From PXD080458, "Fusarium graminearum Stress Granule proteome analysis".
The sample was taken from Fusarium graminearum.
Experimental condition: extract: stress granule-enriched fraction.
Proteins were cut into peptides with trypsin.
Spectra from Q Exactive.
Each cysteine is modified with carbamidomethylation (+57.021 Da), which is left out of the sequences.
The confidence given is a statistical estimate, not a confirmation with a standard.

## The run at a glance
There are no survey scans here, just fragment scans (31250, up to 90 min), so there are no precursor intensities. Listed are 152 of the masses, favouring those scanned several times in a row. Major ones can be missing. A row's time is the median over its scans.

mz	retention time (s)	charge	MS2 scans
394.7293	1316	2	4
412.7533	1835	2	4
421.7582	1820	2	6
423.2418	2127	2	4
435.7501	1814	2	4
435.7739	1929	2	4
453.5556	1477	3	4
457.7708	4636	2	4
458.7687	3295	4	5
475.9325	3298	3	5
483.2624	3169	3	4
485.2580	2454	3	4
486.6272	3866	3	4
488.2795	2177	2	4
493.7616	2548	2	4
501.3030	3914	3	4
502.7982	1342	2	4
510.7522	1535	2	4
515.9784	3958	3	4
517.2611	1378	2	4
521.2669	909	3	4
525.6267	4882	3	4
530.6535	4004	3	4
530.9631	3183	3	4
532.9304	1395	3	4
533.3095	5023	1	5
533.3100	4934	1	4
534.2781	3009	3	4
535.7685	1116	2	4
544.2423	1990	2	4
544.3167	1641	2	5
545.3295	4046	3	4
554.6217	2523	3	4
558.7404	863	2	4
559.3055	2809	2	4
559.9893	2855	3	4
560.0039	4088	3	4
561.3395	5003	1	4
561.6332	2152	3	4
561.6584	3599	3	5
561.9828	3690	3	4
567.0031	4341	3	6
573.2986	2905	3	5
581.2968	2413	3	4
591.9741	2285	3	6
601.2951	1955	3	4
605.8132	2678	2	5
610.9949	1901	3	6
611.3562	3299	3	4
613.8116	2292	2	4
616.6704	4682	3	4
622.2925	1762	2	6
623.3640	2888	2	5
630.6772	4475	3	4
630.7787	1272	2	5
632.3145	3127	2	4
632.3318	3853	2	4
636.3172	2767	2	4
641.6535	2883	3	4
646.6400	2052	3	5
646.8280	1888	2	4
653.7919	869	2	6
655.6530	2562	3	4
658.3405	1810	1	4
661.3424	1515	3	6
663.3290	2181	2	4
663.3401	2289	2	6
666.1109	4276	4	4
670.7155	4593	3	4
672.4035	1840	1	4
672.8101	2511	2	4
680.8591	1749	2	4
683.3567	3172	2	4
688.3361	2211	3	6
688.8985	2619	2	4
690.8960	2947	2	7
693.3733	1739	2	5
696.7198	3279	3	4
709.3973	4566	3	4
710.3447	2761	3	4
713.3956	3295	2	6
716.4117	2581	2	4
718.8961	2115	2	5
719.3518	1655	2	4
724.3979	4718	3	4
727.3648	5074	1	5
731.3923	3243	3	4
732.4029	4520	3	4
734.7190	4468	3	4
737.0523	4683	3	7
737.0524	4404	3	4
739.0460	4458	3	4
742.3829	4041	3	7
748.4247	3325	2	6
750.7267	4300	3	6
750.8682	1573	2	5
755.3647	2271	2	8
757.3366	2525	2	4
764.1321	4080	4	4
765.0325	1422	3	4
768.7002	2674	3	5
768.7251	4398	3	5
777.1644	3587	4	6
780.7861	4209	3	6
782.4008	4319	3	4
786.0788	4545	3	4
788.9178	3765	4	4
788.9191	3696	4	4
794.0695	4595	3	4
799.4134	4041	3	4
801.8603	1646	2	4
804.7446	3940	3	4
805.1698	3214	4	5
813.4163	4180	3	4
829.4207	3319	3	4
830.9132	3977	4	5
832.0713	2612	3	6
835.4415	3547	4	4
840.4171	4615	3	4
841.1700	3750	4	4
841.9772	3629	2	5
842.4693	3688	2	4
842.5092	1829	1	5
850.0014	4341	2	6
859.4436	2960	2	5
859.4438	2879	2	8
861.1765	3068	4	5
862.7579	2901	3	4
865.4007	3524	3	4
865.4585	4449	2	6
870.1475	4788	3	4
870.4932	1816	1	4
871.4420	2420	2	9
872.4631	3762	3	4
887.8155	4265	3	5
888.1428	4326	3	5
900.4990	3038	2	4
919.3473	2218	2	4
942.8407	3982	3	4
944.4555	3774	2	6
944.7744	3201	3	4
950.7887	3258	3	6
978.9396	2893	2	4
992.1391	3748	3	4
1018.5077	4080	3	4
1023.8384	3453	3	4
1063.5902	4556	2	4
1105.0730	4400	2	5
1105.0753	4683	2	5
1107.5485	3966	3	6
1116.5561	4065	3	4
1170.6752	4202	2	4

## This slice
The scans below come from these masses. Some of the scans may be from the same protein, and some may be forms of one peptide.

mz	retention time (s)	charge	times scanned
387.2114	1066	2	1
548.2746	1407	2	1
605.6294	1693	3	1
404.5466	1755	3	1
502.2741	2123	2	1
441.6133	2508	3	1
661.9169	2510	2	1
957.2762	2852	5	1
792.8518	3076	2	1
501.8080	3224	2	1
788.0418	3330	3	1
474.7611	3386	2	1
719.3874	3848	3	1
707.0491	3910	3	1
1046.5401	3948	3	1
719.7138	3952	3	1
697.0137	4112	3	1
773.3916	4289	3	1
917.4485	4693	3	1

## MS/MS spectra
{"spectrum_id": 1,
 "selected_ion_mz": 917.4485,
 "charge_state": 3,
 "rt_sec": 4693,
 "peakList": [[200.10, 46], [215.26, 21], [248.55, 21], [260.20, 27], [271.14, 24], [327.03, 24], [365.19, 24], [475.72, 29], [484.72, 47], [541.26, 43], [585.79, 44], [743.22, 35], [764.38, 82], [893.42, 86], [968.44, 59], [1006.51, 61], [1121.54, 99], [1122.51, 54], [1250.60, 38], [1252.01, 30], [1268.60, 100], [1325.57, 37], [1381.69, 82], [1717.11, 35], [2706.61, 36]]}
Call: QNPSELETSIAQALFDLESNTSDLK, probability 0.90
Source protein: 40S ribosomal protein S7 (FUG_LOCUS323965, A0A2H3G577, Gibberella zeae)
Identified fragments: int AQ (200.10), y2 (260.20), y7 (764.38), y8 (893.42), b9-H2O (968.44), y9 (1006.51), y10 (1121.54), y11-H2O (1250.60), y11 (1268.60), y12 (1381.69)

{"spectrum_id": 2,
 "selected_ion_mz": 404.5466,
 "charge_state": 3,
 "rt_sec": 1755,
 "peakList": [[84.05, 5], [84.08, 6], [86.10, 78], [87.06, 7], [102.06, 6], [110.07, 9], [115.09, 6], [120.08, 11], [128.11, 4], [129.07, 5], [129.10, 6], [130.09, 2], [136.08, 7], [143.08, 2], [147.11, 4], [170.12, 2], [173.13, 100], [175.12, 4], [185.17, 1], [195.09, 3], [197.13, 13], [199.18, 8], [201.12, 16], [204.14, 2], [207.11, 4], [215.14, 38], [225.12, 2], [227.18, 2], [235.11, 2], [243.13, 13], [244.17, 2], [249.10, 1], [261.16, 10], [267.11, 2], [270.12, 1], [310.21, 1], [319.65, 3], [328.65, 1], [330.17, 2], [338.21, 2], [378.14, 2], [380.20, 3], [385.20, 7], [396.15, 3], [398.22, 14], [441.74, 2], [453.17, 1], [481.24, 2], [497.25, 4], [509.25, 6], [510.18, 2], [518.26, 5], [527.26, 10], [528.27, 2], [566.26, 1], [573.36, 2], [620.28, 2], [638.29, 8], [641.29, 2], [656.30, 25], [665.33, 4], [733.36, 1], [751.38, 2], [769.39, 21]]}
Call: SLEIIEEHGGK, probability 0.99
Source protein: 2,5-diamino-6-ribosylamino-4(3H)-pyrimidinone 5'-phosphate reductase (FUG_LOCUS89377, A0A2H3HA70, Gibberella zeae)
Identified fragments: imm(E-H2O) (84.05), imm(K-NH3) (84.08), imm(L/I) (86.10), imm(E) (102.06), imm(H) (110.07), y1-H2O (129.10), y1-NH3 (130.09), y1 (147.11), a2 (173.13), int HG (195.09), int II-CO (199.18), b2 (201.12), y2 (204.14), int LE-CO (215.14), int LE-H2O (225.12), int II (227.18), int LE (243.13), int EH-H2O (249.10), y3 (261.16), int EH (267.11), y6-H2O²⁺ (319.65), y6²⁺ (328.65), b3 (330.17), int EEH-H2O (378.14), y4-H2O (380.20), y7²⁺ (385.20), int EEH (396.15), y4 (398.22), y8²⁺ (441.74), int EEHG (453.17), y9-H2O²⁺ (497.25), y5-H2O (509.25), y5 (527.26), y6-H2O (638.29), y6 (656.30), y7-H2O (751.38), y7 (769.39)

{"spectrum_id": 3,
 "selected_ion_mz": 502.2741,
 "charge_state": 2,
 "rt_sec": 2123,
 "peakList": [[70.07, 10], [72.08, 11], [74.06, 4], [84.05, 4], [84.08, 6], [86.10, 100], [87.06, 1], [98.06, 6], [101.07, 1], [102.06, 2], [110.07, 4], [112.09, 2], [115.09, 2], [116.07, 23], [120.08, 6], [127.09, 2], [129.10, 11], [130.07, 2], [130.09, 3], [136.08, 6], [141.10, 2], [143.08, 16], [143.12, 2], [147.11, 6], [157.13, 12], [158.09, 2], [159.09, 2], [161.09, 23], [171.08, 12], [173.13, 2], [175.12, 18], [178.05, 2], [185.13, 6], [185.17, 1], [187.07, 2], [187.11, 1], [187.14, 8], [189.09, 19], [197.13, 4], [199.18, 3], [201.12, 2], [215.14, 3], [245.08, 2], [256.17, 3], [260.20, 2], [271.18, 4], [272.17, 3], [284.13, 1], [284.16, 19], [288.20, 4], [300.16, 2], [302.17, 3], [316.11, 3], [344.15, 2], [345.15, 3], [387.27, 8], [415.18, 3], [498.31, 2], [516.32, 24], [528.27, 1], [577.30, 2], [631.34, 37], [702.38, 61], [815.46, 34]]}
Call: STLADEVIR, probability 0.99
Source protein: Non-structural maintenance of chromosomes element 1 homolog (FUG_LOCUS187925, A0A2H3FHX1, Gibberella zeae)
Identified fragments: imm(V) (72.08), imm(T) (74.06), imm(E-H2O) (84.05), imm(L/I) (86.10), imm(E) (102.06), imm(R-NH3) (112.09), int LA-CO (157.13), y1-NH3 (158.09), a2 (161.09), b2-H2O (171.08), y1 (175.12), int LA (185.13), int AD (187.07), int TL-CO (187.14), b2 (189.09), int TL-H2O (197.13), int TL (215.14), int DE (245.08), y2-NH3 (271.18), b3-H2O (284.16), y2 (288.20), int LAD (300.16), b3 (302.17), int ADE (316.11), int DEV (344.15), y3 (387.27), int ADEV (415.18), y4-H2O (498.31), y4 (516.32), y5 (631.34), y6 (702.38), y7 (815.46)

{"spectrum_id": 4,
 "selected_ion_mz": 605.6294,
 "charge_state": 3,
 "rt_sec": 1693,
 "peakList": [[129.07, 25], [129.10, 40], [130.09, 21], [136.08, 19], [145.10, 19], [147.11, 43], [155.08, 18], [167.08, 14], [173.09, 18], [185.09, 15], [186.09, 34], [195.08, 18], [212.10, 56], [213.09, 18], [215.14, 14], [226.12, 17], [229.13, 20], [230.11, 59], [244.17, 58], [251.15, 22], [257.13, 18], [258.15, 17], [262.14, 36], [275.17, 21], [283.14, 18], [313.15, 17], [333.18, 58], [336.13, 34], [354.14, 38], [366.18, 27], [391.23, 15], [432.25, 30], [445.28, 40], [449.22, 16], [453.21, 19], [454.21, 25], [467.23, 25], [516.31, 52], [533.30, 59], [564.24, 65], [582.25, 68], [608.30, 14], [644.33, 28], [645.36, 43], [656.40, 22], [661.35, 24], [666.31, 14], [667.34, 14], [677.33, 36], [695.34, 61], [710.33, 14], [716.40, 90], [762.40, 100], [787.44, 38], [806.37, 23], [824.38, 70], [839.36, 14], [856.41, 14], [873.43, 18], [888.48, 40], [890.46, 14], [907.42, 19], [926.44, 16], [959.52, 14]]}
Call: ESHIDLETQTQTVADK, probability 0.99
Source protein: Non-structural maintenance of chromosomes element 1 homolog (FUG_LOCUS187925, A0A2H3FHX1, Gibberella zeae)
Identified fragments: y1-H2O (129.10), y1-NH3 (130.09), y1 (147.11), int TQ-H2O (212.10), int TQ (230.11), int HI (251.15), y5-H2O²⁺ (258.15), y2 (262.14), y3 (333.18), b3-H2O (336.13), b3 (354.14), int HID (366.18), y4 (432.25), b4-H2O (449.22), int SHID (453.21), b8-H2O²⁺ (454.21), b4 (467.23), y5 (533.30), b5-H2O (564.24), b5 (582.25), y6-NH3 (644.33), y6 (661.35), a6 (667.34), b6-H2O (677.33), b6 (695.34), y7 (762.40), b7-H2O (806.37), b7 (824.38), y8-NH3 (873.43), y8 (890.46), b8-H2O (907.42)

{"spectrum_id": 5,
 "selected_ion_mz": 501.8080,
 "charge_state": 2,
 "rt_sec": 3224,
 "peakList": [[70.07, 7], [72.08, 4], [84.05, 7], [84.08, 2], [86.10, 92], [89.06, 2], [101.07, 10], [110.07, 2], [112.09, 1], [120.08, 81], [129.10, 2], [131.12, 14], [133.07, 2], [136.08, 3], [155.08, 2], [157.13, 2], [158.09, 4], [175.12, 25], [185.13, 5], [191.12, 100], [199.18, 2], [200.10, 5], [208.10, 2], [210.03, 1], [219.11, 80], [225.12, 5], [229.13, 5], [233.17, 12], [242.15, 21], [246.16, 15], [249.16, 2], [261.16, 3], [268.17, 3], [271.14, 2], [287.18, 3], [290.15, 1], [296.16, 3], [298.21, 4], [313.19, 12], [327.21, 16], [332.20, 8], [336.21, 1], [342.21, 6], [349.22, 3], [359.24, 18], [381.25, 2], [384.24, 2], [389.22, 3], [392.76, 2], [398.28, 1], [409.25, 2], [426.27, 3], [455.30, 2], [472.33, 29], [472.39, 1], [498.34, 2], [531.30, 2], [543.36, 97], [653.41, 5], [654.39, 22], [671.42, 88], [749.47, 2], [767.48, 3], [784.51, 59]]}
Call: AFLQAILAR, probability 0.99
Source protein: Non-structural maintenance of chromosomes element 1 homolog (FUG_LOCUS187925, A0A2H3FHX1, Gibberella zeae)
Identified fragments: imm(Q-NH3) (84.05), imm(L/I) (86.10), imm(Q) (101.07), imm(R-NH3) (112.09), imm(F) (120.08), int AI-CO (157.13), y1-NH3 (158.09), y1 (175.12), int AI (185.13), a2 (191.12), int QA (200.10), b2 (219.11), y2-NH3 (229.13), int FL-CO (233.17), int LQ (242.15), y2 (246.16), int FL (261.16), int AIL (298.21), int LQA (313.19), b3 (332.20), y6²⁺ (336.21), y3-NH3 (342.21), y3 (359.24), int FLQ (389.22), y7²⁺ (392.76), int LQAI (426.27), y4-NH3 (455.30), y4 (472.33), b5 (531.30), y5 (543.36), y6-NH3 (654.39), y6 (671.42), y7-NH3 (767.48), y7 (784.51)

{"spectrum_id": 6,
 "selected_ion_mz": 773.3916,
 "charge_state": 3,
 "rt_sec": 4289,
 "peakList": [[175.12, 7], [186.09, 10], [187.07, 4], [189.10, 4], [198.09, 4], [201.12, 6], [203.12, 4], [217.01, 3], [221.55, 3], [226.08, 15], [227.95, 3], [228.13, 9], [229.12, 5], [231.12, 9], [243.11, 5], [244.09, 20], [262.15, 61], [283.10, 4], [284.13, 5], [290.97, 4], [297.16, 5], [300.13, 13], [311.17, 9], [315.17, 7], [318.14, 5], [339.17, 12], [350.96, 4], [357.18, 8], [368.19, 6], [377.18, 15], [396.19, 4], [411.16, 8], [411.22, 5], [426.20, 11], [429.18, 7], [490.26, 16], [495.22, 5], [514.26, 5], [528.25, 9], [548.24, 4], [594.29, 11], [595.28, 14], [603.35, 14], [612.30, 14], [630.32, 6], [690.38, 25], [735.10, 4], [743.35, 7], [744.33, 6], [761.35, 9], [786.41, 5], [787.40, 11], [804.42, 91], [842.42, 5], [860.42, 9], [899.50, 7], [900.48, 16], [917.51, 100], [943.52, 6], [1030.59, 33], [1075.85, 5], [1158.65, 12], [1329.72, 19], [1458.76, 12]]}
Call: ENLSSVMVEGGGQIINSLLDSR, probability 0.99
Source protein: 2,5-diamino-6-ribosylamino-4(3H)-pyrimidinone 5'-phosphate reductase (FUG_LOCUS89377, A0A2H3HA70, Gibberella zeae)
Identified fragments: y1 (175.12), int GQ (186.09), int EG (187.07), int LS (201.12), int VM-CO (203.12), b2-H2O (226.08), int NL (228.13), int VE (229.12), int VM (231.12), int GGQ (243.11), b2 (244.09), y2 (262.15), int NLS-H2O (297.16), int GGGQ (300.13), int NLS (315.17), b3-H2O (339.17), b3 (357.18), y3 (377.18), b4-H2O (426.20), y4 (490.26), y5 (603.35), b6-H2O (612.30), y6 (690.38), b7-H2O (743.35), b7-NH3 (744.33), b7 (761.35), y7-H2O (786.41), y7-NH3 (787.40), y7 (804.42), b8-H2O (842.42), b8 (860.42), y8-H2O (899.50), y8-NH3 (900.48), y8 (917.51), y9 (1030.59), y10 (1158.65), y13 (1329.72), y14 (1458.76)

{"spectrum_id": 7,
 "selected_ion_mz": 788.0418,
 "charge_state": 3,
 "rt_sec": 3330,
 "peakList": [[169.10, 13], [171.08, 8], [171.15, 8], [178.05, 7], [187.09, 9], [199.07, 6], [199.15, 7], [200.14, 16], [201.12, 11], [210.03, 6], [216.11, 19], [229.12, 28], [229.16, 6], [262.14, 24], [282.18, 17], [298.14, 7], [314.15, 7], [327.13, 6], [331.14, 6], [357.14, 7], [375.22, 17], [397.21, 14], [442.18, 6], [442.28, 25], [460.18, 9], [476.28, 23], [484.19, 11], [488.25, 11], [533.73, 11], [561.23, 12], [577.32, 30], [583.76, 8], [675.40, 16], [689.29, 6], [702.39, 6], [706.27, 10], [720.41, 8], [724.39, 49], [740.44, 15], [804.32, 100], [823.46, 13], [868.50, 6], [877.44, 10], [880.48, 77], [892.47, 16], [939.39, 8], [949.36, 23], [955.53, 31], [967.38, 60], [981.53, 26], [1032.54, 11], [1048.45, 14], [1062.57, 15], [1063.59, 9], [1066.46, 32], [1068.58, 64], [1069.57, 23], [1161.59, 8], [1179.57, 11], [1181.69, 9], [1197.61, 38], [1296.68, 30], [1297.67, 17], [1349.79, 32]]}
Call: unidentified

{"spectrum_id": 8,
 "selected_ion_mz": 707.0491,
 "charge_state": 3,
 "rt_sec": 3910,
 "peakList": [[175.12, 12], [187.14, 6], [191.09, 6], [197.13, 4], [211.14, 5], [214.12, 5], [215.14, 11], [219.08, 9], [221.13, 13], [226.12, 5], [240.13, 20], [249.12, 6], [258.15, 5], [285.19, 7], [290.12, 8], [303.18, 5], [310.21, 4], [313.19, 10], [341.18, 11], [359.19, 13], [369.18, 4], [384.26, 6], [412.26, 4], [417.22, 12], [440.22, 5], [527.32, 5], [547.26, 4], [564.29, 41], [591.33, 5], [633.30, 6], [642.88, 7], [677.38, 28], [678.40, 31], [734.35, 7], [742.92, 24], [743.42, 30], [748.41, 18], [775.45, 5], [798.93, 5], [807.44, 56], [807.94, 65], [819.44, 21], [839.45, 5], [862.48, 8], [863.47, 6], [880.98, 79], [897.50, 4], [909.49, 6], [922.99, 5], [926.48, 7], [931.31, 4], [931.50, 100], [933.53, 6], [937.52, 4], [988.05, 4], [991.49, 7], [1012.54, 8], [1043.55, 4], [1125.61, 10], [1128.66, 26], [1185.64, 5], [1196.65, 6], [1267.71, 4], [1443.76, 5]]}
Call: GSITFEEARPVLAAIFNAGR, probability 0.99
Source protein: Non-structural maintenance of chromosomes element 1 homolog (FUG_LOCUS187925, A0A2H3FHX1, Gibberella zeae)
Identified fragments: y1 (175.12), int IT-CO (187.14), int PV (197.13), int IT (215.14), int TF-CO (221.13), b3-H2O (240.13), int TF (249.12), b3 (258.15), y3 (303.18), int PVL (310.21), b4-H2O (341.18), b4 (359.19), y4 (417.22), y5-NH3 (547.26), y5 (564.29), y12²⁺ (642.88), y6 (677.38), y13²⁺ (678.40), y14²⁺ (742.92), y14²⁺ M+1 (743.42), y7 (748.41), y15-NH3²⁺ (798.93), y15²⁺ (807.44), y15²⁺ M+1 (807.94), y8 (819.44), y16²⁺ (880.98), y17-NH3²⁺ (922.99), y17²⁺ (931.50), y18²⁺ (988.05), b9 (991.49), y11 (1128.66)

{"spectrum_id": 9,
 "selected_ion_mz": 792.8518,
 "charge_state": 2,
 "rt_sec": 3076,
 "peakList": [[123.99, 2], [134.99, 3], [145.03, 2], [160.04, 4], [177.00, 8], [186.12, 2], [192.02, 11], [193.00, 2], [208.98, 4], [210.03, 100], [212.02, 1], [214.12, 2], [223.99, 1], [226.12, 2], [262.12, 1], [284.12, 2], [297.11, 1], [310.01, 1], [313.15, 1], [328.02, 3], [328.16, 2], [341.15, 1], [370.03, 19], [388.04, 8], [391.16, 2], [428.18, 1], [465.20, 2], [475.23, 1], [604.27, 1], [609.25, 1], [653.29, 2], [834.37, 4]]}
Call: NVNFEFPQSGPADY, probability 0.90
Source protein: 40S ribosomal protein S7 (FUG_LOCUS323965, A0A2H3G577, Gibberella zeae)
Identified fragments: a2 (186.12), b2 (214.12), y2 (297.11), b3 (328.16), y4 (465.20), b4 (475.23), b5 (604.27), y6 (609.25), y8 (834.37)

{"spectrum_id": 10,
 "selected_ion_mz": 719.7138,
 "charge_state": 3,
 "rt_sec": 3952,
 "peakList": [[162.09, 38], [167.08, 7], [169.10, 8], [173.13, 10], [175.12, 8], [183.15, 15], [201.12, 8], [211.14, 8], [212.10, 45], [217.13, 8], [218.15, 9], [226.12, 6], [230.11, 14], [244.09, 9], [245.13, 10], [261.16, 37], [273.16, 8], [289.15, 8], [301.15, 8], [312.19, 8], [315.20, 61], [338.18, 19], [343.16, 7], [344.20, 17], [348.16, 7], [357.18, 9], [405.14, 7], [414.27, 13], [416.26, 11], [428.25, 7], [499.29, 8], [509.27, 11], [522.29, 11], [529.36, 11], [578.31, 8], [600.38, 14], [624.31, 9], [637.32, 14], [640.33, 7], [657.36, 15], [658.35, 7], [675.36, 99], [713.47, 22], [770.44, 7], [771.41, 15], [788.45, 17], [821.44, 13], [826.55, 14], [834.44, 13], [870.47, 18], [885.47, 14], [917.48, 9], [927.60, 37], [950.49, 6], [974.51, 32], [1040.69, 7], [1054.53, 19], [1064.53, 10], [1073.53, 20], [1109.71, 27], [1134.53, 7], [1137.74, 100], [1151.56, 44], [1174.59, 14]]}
Call: LGN(deam)GLAPFVLTGMDIQDVPAK, probability 0.95
Source protein: 2,5-diamino-6-ribosylamino-4(3H)-pyrimidinone 5'-phosphate reductase (FUG_LOCUS89377, A0A2H3HA70, Gibberella zeae)
Identified fragments: y2-NH3 (201.12), y2 (218.15), y3 (315.20), b4 (343.16), y4 (414.27), b6-H2O (509.27), y6-NH3 (640.33), y6 (657.36), y7 (770.44), b8 (771.41), b9 (870.47), y8 (885.47), y10 (1073.53), y11 (1174.59)

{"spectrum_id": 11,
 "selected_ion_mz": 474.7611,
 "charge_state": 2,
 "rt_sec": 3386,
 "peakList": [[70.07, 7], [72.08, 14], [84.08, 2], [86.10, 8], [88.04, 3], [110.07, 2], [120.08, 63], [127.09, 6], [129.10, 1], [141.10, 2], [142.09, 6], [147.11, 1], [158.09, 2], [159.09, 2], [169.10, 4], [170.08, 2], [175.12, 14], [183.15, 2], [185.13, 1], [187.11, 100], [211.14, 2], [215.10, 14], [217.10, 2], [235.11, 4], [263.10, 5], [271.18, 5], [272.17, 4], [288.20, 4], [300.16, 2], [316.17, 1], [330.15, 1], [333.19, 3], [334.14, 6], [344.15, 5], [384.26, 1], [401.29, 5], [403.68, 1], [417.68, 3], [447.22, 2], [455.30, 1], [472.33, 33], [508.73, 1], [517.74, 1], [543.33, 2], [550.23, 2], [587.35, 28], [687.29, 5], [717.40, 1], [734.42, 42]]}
Call: DVFDALLR, probability 0.99
Source protein: 2,5-diamino-6-ribosylamino-4(3H)-pyrimidinone 5'-phosphate reductase (FUG_LOCUS89377, A0A2H3HA70, Gibberella zeae)
Identified fragments: imm(V) (72.08), imm(L/I) (86.10), a1 (88.04), imm(F) (120.08), y1-NH3 (158.09), y1 (175.12), int AL (185.13), a2 (187.11), b2 (215.10), int FD-CO (235.11), int FD (263.10), y2-NH3 (271.18), y2 (288.20), int DAL (300.16), int FDA (334.14), y3-NH3 (384.26), y3 (401.29), int FDAL (447.22), y4-NH3 (455.30), y4 (472.33), y5 (587.35), y6-NH3 (717.40), y6 (734.42)

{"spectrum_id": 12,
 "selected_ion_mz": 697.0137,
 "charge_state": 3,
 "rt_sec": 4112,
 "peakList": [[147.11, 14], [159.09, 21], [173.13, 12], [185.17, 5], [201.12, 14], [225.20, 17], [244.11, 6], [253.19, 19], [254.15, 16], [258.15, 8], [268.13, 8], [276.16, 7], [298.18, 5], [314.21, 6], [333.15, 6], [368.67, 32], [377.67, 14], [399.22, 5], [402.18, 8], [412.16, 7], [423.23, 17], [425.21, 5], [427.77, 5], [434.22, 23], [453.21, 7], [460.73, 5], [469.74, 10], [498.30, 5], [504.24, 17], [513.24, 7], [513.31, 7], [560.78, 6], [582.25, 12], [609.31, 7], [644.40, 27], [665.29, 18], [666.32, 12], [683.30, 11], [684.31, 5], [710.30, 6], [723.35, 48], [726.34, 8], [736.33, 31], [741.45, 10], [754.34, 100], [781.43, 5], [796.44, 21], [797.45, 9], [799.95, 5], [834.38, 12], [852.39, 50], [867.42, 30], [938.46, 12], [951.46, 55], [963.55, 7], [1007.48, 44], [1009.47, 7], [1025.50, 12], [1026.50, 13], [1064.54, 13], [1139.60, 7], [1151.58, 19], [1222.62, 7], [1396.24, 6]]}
Call: HSEVETALASLVEGGWFEK, probability 0.99
Source protein: Non-structural maintenance of chromosomes element 1 homolog (FUG_LOCUS187925, A0A2H3FHX1, Gibberella zeae)
Identified fragments: y1 (147.11), imm(W) (159.09), int SL-CO (173.13), int SL (201.12), int GW (244.11), y2-H2O (258.15), y2 (276.16), b6-H2O²⁺ (333.15), b7-H2O²⁺ (368.67), b7²⁺ (377.67), y3 (423.23), b8-H2O²⁺ (425.21), b8²⁺ (434.22), b4 (453.21), b9-H2O²⁺ (460.73), b9²⁺ (469.74), b10-H2O²⁺ (504.24), b10²⁺ (513.24), b11-H2O²⁺ (560.78), b5 (582.25), y4 (609.31), b6-H2O (665.29), y5 (666.32), b6 (683.30), y6 (723.35), a7 (726.34), b7-H2O (736.33), b7 (754.34), y7-H2O (834.38), y7 (852.39), b8 (867.42), b9 (938.46), y8 (951.46), b10-H2O (1007.48), b10 (1025.50), b10 M+1 (1026.50), y9 (1064.54), y10 (1151.58), y11 (1222.62)

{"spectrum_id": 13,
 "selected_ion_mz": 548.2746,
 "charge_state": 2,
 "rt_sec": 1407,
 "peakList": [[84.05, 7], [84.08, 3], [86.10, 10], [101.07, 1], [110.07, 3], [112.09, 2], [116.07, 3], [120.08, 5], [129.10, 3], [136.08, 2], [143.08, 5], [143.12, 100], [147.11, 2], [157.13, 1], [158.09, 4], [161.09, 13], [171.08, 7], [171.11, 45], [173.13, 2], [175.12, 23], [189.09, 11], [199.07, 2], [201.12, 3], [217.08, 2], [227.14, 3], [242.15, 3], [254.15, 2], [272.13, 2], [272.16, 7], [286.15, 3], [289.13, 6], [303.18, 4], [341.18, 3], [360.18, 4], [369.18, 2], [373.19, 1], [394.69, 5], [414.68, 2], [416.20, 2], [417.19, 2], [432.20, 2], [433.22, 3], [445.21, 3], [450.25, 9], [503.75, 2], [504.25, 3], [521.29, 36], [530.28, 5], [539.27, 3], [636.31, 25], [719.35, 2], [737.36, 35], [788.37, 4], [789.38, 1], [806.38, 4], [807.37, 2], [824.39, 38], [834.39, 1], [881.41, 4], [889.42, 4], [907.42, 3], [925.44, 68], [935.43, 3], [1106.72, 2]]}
Call: AVTSTDAFQR, probability 0.99
Source protein: Non-structural maintenance of chromosomes element 1 homolog (FUG_LOCUS187925, A0A2H3FHX1, Gibberella zeae)
Identified fragments: imm(Q-NH3) (84.05), imm(Q) (101.07), imm(R-NH3) (112.09), imm(F) (120.08), a2 (143.12), y1-NH3 (158.09), int TS-CO (161.09), int TS-H2O (171.08), b2 (171.11), int VT-CO (173.13), y1 (175.12), int TS (189.09), int TD-H2O (199.07), int VT (201.12), int TD (217.08), b3-H2O (254.15), b3 (272.16), y2-NH3 (286.15), y2 (303.18), b4-H2O (341.18), y6-H2O²⁺ (360.18), y6²⁺ (369.18), y3-NH3 (433.22), y3 (450.25), y9-H2O²⁺ (503.75), y4-NH3 (504.25), y4 (521.29), precursor-H2O²⁺ (539.27), y5 (636.31), y6-H2O (719.35), y6 (737.36), y7-H2O (806.38), y7-NH3 (807.37), y7 (824.39), y8-H2O (907.42), y8 (925.44)

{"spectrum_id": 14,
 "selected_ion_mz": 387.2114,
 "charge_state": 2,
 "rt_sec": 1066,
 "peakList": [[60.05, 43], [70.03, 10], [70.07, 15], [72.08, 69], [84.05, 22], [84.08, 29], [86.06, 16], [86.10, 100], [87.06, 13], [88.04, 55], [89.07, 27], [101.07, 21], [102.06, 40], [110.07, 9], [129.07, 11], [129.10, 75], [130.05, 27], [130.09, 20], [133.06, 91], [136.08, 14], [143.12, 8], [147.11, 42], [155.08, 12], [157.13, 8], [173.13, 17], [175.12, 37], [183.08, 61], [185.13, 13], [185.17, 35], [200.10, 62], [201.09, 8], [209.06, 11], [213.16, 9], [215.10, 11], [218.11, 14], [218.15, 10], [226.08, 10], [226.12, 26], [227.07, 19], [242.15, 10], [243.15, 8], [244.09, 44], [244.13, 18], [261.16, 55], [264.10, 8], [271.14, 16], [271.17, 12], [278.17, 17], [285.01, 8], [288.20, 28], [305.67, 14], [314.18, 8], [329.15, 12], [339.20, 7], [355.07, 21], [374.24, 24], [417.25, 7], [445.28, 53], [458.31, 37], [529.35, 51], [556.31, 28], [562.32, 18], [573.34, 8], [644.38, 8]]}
Call: (ac)-SAQALNK, probability 0.99
Source protein: 40S ribosomal protein S7 (FUG_LOCUS323965, A0A2H3G577, Gibberella zeae)
Identified fragments: imm(S) (60.05), imm(Q-NH3) (84.05), imm(K-NH3) (84.08), imm(L/I) (86.10), imm(N) (87.06), imm(Q) (101.07), a1 (102.06), y1-H2O (129.10), b1 (130.05), y1-NH3 (130.09), y1 (147.11), b2-H2O (183.08), b2 (201.09), y2-H2O (243.15), y2-NH3 (244.13), y2 (261.16), int AQA (271.14), y6-NH3²⁺ (314.18), b3 (329.15), y3 (374.24), y4 (445.28), y5-NH3 (556.31), y5 (573.34), y6 (644.38)

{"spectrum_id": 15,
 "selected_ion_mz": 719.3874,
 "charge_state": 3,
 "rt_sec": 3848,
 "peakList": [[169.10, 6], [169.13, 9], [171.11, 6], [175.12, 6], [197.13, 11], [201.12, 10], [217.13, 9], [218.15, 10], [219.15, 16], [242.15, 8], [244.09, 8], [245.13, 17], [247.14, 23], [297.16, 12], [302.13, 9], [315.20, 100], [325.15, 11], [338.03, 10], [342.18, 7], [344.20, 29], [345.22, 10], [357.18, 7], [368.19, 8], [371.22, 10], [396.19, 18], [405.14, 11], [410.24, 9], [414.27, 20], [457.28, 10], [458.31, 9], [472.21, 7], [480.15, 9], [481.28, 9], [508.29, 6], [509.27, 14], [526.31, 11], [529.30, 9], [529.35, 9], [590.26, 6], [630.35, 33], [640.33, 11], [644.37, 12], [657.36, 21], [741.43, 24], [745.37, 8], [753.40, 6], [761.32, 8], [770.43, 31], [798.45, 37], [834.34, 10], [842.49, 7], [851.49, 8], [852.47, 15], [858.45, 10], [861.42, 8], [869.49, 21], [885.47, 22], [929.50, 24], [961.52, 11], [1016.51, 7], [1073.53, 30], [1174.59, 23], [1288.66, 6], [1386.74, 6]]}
Relative to scan 10, the neutral mass is about 0.98 Da lighter. Shared peaks include scan 10's y2, y3, y4, y6, y8, y10 and y11. Moved by the same mass: scan 10's b4 to 342.18, b9 to 869.49.
Call: LGNGLAPFVLTGMDIQDVPAK, probability 0.99
Source protein: 2,5-diamino-6-ribosylamino-4(3H)-pyrimidinone 5'-phosphate reductase (FUG_LOCUS89377, A0A2H3HA70, Gibberella zeae)
Identified fragments: int AP (169.10), int VP-CO (169.13), b2 (171.11), int VP (197.13), y2-NH3 (201.12), int PF-CO (217.13), y2 (218.15), int FV-CO (219.15), int IQ (242.15), int QD (244.09), int PF (245.13), int FV (247.14), y3 (315.20), b4-NH3 (325.15), b4 (342.18), int PFV (344.20), int DIQ (357.18), int TGMD (405.14), y4 (414.27), int PFVL (457.28), int DIQD (472.21), b6-H2O (508.29), b6-NH3 (509.27), b6 (526.31), y5 (529.30), y6-NH3 (640.33), y6 (657.36), b8-NH3 (753.40), b9-H2O (851.49), b9-NH3 (852.47), b9 (869.49), y8 (885.47), y9 (1016.51), y10 (1073.53), y11 (1174.59), y13 (1386.74)

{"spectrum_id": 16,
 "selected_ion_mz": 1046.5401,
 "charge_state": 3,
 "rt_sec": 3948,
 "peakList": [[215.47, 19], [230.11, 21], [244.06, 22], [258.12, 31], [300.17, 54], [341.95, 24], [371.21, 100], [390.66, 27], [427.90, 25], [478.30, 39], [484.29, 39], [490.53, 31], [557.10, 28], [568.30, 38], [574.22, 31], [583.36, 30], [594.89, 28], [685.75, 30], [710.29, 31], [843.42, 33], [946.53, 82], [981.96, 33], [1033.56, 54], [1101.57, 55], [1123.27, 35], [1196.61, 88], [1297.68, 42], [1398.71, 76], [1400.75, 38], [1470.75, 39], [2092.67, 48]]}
Call: IWALVNTTSDPQTQLATTYSPEELAFIK, probability 0.90
Source protein: Non-structural maintenance of chromosomes element 1 homolog (FUG_LOCUS187925, A0A2H3FHX1, Gibberella zeae)
Identified fragments: int QT (230.11), int WA (258.12), b2 (300.17), b3 (371.21), y4 (478.30), b4 (484.29), b5 (583.36), y8 (946.53), y9 (1033.56), b10 (1101.57), y10 (1196.61), y11 (1297.68), y12 (1398.71)

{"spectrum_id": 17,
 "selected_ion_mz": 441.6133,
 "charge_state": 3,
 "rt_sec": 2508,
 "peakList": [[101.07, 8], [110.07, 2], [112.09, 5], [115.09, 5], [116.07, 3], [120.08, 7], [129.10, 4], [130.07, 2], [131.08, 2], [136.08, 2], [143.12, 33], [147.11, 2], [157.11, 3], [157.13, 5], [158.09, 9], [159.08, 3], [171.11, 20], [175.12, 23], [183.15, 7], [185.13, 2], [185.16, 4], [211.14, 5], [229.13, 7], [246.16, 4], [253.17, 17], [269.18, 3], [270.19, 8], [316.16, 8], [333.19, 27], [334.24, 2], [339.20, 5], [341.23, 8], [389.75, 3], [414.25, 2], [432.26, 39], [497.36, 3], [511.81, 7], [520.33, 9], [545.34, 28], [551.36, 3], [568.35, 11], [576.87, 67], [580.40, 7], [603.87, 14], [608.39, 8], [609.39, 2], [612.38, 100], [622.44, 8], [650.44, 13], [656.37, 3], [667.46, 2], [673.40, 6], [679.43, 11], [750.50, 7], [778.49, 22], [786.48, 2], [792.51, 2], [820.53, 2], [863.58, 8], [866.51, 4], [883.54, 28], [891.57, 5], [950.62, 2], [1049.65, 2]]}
Call: VALRPLQIVSAR, probability 0.99
Source protein: 40S ribosomal protein S7 (FUG_LOCUS323965, A0A2H3G577, Gibberella zeae)
Identified fragments: imm(Q) (101.07), imm(R-NH3) (112.09), int SA-CO (131.08), a2 (143.12), y1-H2O (157.11), int AL-CO (157.13), y1-NH3 (158.09), int SA (159.08), b2 (171.11), y1 (175.12), int PL-CO (183.15), int AL (185.13), int PL (211.14), y2-NH3 (229.13), y2 (246.16), b5²⁺ (269.18), int LR (270.19), y3-NH3 (316.16), y3 (333.19), int PLQ (339.20), int ALR (341.23), b7²⁺ (389.75), y4-H2O (414.25), y4 (432.26), y9-NH3²⁺ (511.81), y9²⁺ (520.33), y5 (545.34), y10-NH3²⁺ (568.35), y10²⁺ (576.87), y11-NH3²⁺ (603.87), y11²⁺ (612.38), a6 (622.44), b6 (650.44), y6-NH3 (656.37), y6 (673.40), a7 (750.50), b7 (778.49), y7 (786.48), a8 (863.58), y8-NH3 (866.51), y8 (883.54), b8 (891.57)

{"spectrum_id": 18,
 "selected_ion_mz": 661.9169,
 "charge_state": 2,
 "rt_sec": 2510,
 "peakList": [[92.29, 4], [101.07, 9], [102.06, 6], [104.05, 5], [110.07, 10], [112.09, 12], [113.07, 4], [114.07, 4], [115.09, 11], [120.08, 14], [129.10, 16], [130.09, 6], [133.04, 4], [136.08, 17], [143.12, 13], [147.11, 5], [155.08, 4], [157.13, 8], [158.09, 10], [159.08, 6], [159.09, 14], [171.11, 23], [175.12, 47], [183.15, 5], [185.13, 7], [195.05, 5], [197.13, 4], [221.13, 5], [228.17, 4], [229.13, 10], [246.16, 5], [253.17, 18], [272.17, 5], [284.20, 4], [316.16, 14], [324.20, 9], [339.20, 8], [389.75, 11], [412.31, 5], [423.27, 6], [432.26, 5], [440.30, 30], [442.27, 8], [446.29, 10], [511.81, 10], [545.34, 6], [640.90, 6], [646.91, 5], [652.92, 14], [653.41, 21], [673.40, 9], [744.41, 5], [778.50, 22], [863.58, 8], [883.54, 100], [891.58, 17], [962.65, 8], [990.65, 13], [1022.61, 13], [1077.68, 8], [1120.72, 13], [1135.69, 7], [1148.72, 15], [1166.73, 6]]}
Same neutral mass as scan 17, at another charge and at about the same time. The peaks in common include scan 17's b7²⁺, b8, y1, y2, y4, y5, y6 and y8.
Call: VALRPLQIVSAR, probability 0.99
Source protein: 40S ribosomal protein S7 (FUG_LOCUS323965, A0A2H3G577, Gibberella zeae)
Identified fragments: imm(Q) (101.07), imm(R-NH3) (112.09), a2 (143.12), int AL-CO (157.13), y1-NH3 (158.09), int SA (159.08), b2 (171.11), y1 (175.12), int AL (185.13), y2-NH3 (229.13), y2 (246.16), b3 (284.20), y3-NH3 (316.16), int PLQ (339.20), b7²⁺ (389.75), a4 (412.31), b4-NH3 (423.27), y4 (432.26), b4 (440.30), y8²⁺ (442.27), b8²⁺ (446.29), y9-NH3²⁺ (511.81), y5 (545.34), precursor-H2O²⁺ (652.92), precursor-NH3²⁺ (653.41), y6 (673.40), b7 (778.50), a8 (863.58), y8 (883.54), b8 (891.58), a9 (962.65), b9 (990.65), y9-NH3 (1022.61), b10 (1077.68), a11 (1120.72), b11 (1148.72)

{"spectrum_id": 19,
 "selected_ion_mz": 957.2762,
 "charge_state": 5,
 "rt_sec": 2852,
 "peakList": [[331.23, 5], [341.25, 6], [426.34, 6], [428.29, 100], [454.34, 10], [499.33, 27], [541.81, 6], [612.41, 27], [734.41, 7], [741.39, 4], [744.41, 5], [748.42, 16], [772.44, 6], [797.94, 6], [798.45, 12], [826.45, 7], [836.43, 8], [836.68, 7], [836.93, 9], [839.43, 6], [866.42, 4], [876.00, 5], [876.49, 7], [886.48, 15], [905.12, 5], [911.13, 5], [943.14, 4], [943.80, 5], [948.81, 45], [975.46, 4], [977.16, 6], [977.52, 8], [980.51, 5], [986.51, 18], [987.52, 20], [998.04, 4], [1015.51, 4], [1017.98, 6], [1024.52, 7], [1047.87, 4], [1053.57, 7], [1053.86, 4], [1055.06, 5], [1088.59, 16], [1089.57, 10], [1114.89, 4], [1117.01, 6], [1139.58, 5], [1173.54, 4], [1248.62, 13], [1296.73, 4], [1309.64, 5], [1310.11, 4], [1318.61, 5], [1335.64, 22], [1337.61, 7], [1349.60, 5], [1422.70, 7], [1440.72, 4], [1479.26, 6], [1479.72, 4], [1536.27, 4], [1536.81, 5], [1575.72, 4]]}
Call: unidentified

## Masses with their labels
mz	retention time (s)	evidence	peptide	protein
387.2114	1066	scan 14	(ac)-SAQALNK	40S ribosomal protein S7 (A0A2H3G577)
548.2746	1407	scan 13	AVTSTDAFQR	Non-structural maintenance of chromosomes element 1 homolog (A0A2H3FHX1)
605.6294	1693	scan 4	ESHIDLETQTQTVADK	Non-structural maintenance of chromosomes element 1 homolog (A0A2H3FHX1)
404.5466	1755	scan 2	SLEIIEEHGGK	2,5-diamino-6-ribosylamino-4(3H)-pyrimidinone 5'-phosphate reductase (A0A2H3HA70)
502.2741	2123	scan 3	STLADEVIR	Non-structural maintenance of chromosomes element 1 homolog (A0A2H3FHX1)
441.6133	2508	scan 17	VALRPLQIVSAR	40S ribosomal protein S7 (A0A2H3G577)
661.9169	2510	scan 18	VALRPLQIVSAR	40S ribosomal protein S7 (A0A2H3G577)
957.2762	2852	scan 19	unlabelled	-
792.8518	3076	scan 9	NVNFEFPQSGPADY	40S ribosomal protein S7 (A0A2H3G577)
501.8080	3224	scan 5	AFLQAILAR	Non-structural maintenance of chromosomes element 1 homolog (A0A2H3FHX1)
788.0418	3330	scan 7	unlabelled	-
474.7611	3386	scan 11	DVFDALLR	2,5-diamino-6-ribosylamino-4(3H)-pyrimidinone 5'-phosphate reductase (A0A2H3HA70)
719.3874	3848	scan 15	LGNGLAPFVLTGMDIQDVPAK	2,5-diamino-6-ribosylamino-4(3H)-pyrimidinone 5'-phosphate reductase (A0A2H3HA70)
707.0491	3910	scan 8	GSITFEEARPVLAAIFNAGR	Non-structural maintenance of chromosomes element 1 homolog (A0A2H3FHX1)
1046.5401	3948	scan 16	IWALVNTTSDPQTQLATTYSPEELAFIK	Non-structural maintenance of chromosomes element 1 homolog (A0A2H3FHX1)
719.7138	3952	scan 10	LGN(deam)GLAPFVLTGMDIQDVPAK	2,5-diamino-6-ribosylamino-4(3H)-pyrimidinone 5'-phosphate reductase (A0A2H3HA70)
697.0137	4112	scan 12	HSEVETALASLVEGGWFEK	Non-structural maintenance of chromosomes element 1 homolog (A0A2H3FHX1)
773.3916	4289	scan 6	ENLSSVMVEGGGQIINSLLDSR	2,5-diamino-6-ribosylamino-4(3H)-pyrimidinone 5'-phosphate reductase (A0A2H3HA70)
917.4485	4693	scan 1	QNPSELETSIAQALFDLESNTSDLK	40S ribosomal protein S7 (A0A2H3G577)

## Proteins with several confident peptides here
- Scans 1, 9, 14, 17 and 18: 4 peptides of 40S ribosomal protein S7 (FUG_LOCUS323965, A0A2H3G577, Gibberella zeae). These scans cover residues 2-8, 17-53 and 190-203 of its 203 residues.
- Scans 2, 6, 10, 11 and 15: 4 peptides of 2,5-diamino-6-ribosylamino-4(3H)-pyrimidinone 5'-phosphate reductase (FUG_LOCUS89377, A0A2H3HA70, Gibberella zeae). These scans cover residues 123-154 and 174-203 of its 265 residues.
- Scans 3, 4, 5, 8, 12, 13 and 16: 7 peptides of Non-structural maintenance of chromosomes element 1 homolog (FUG_LOCUS187925, A0A2H3FHX1, Gibberella zeae). These scans cover residues 12-40, 88-115, 150-165, 169-187, 283-292 and 304-312 of its 331 residues.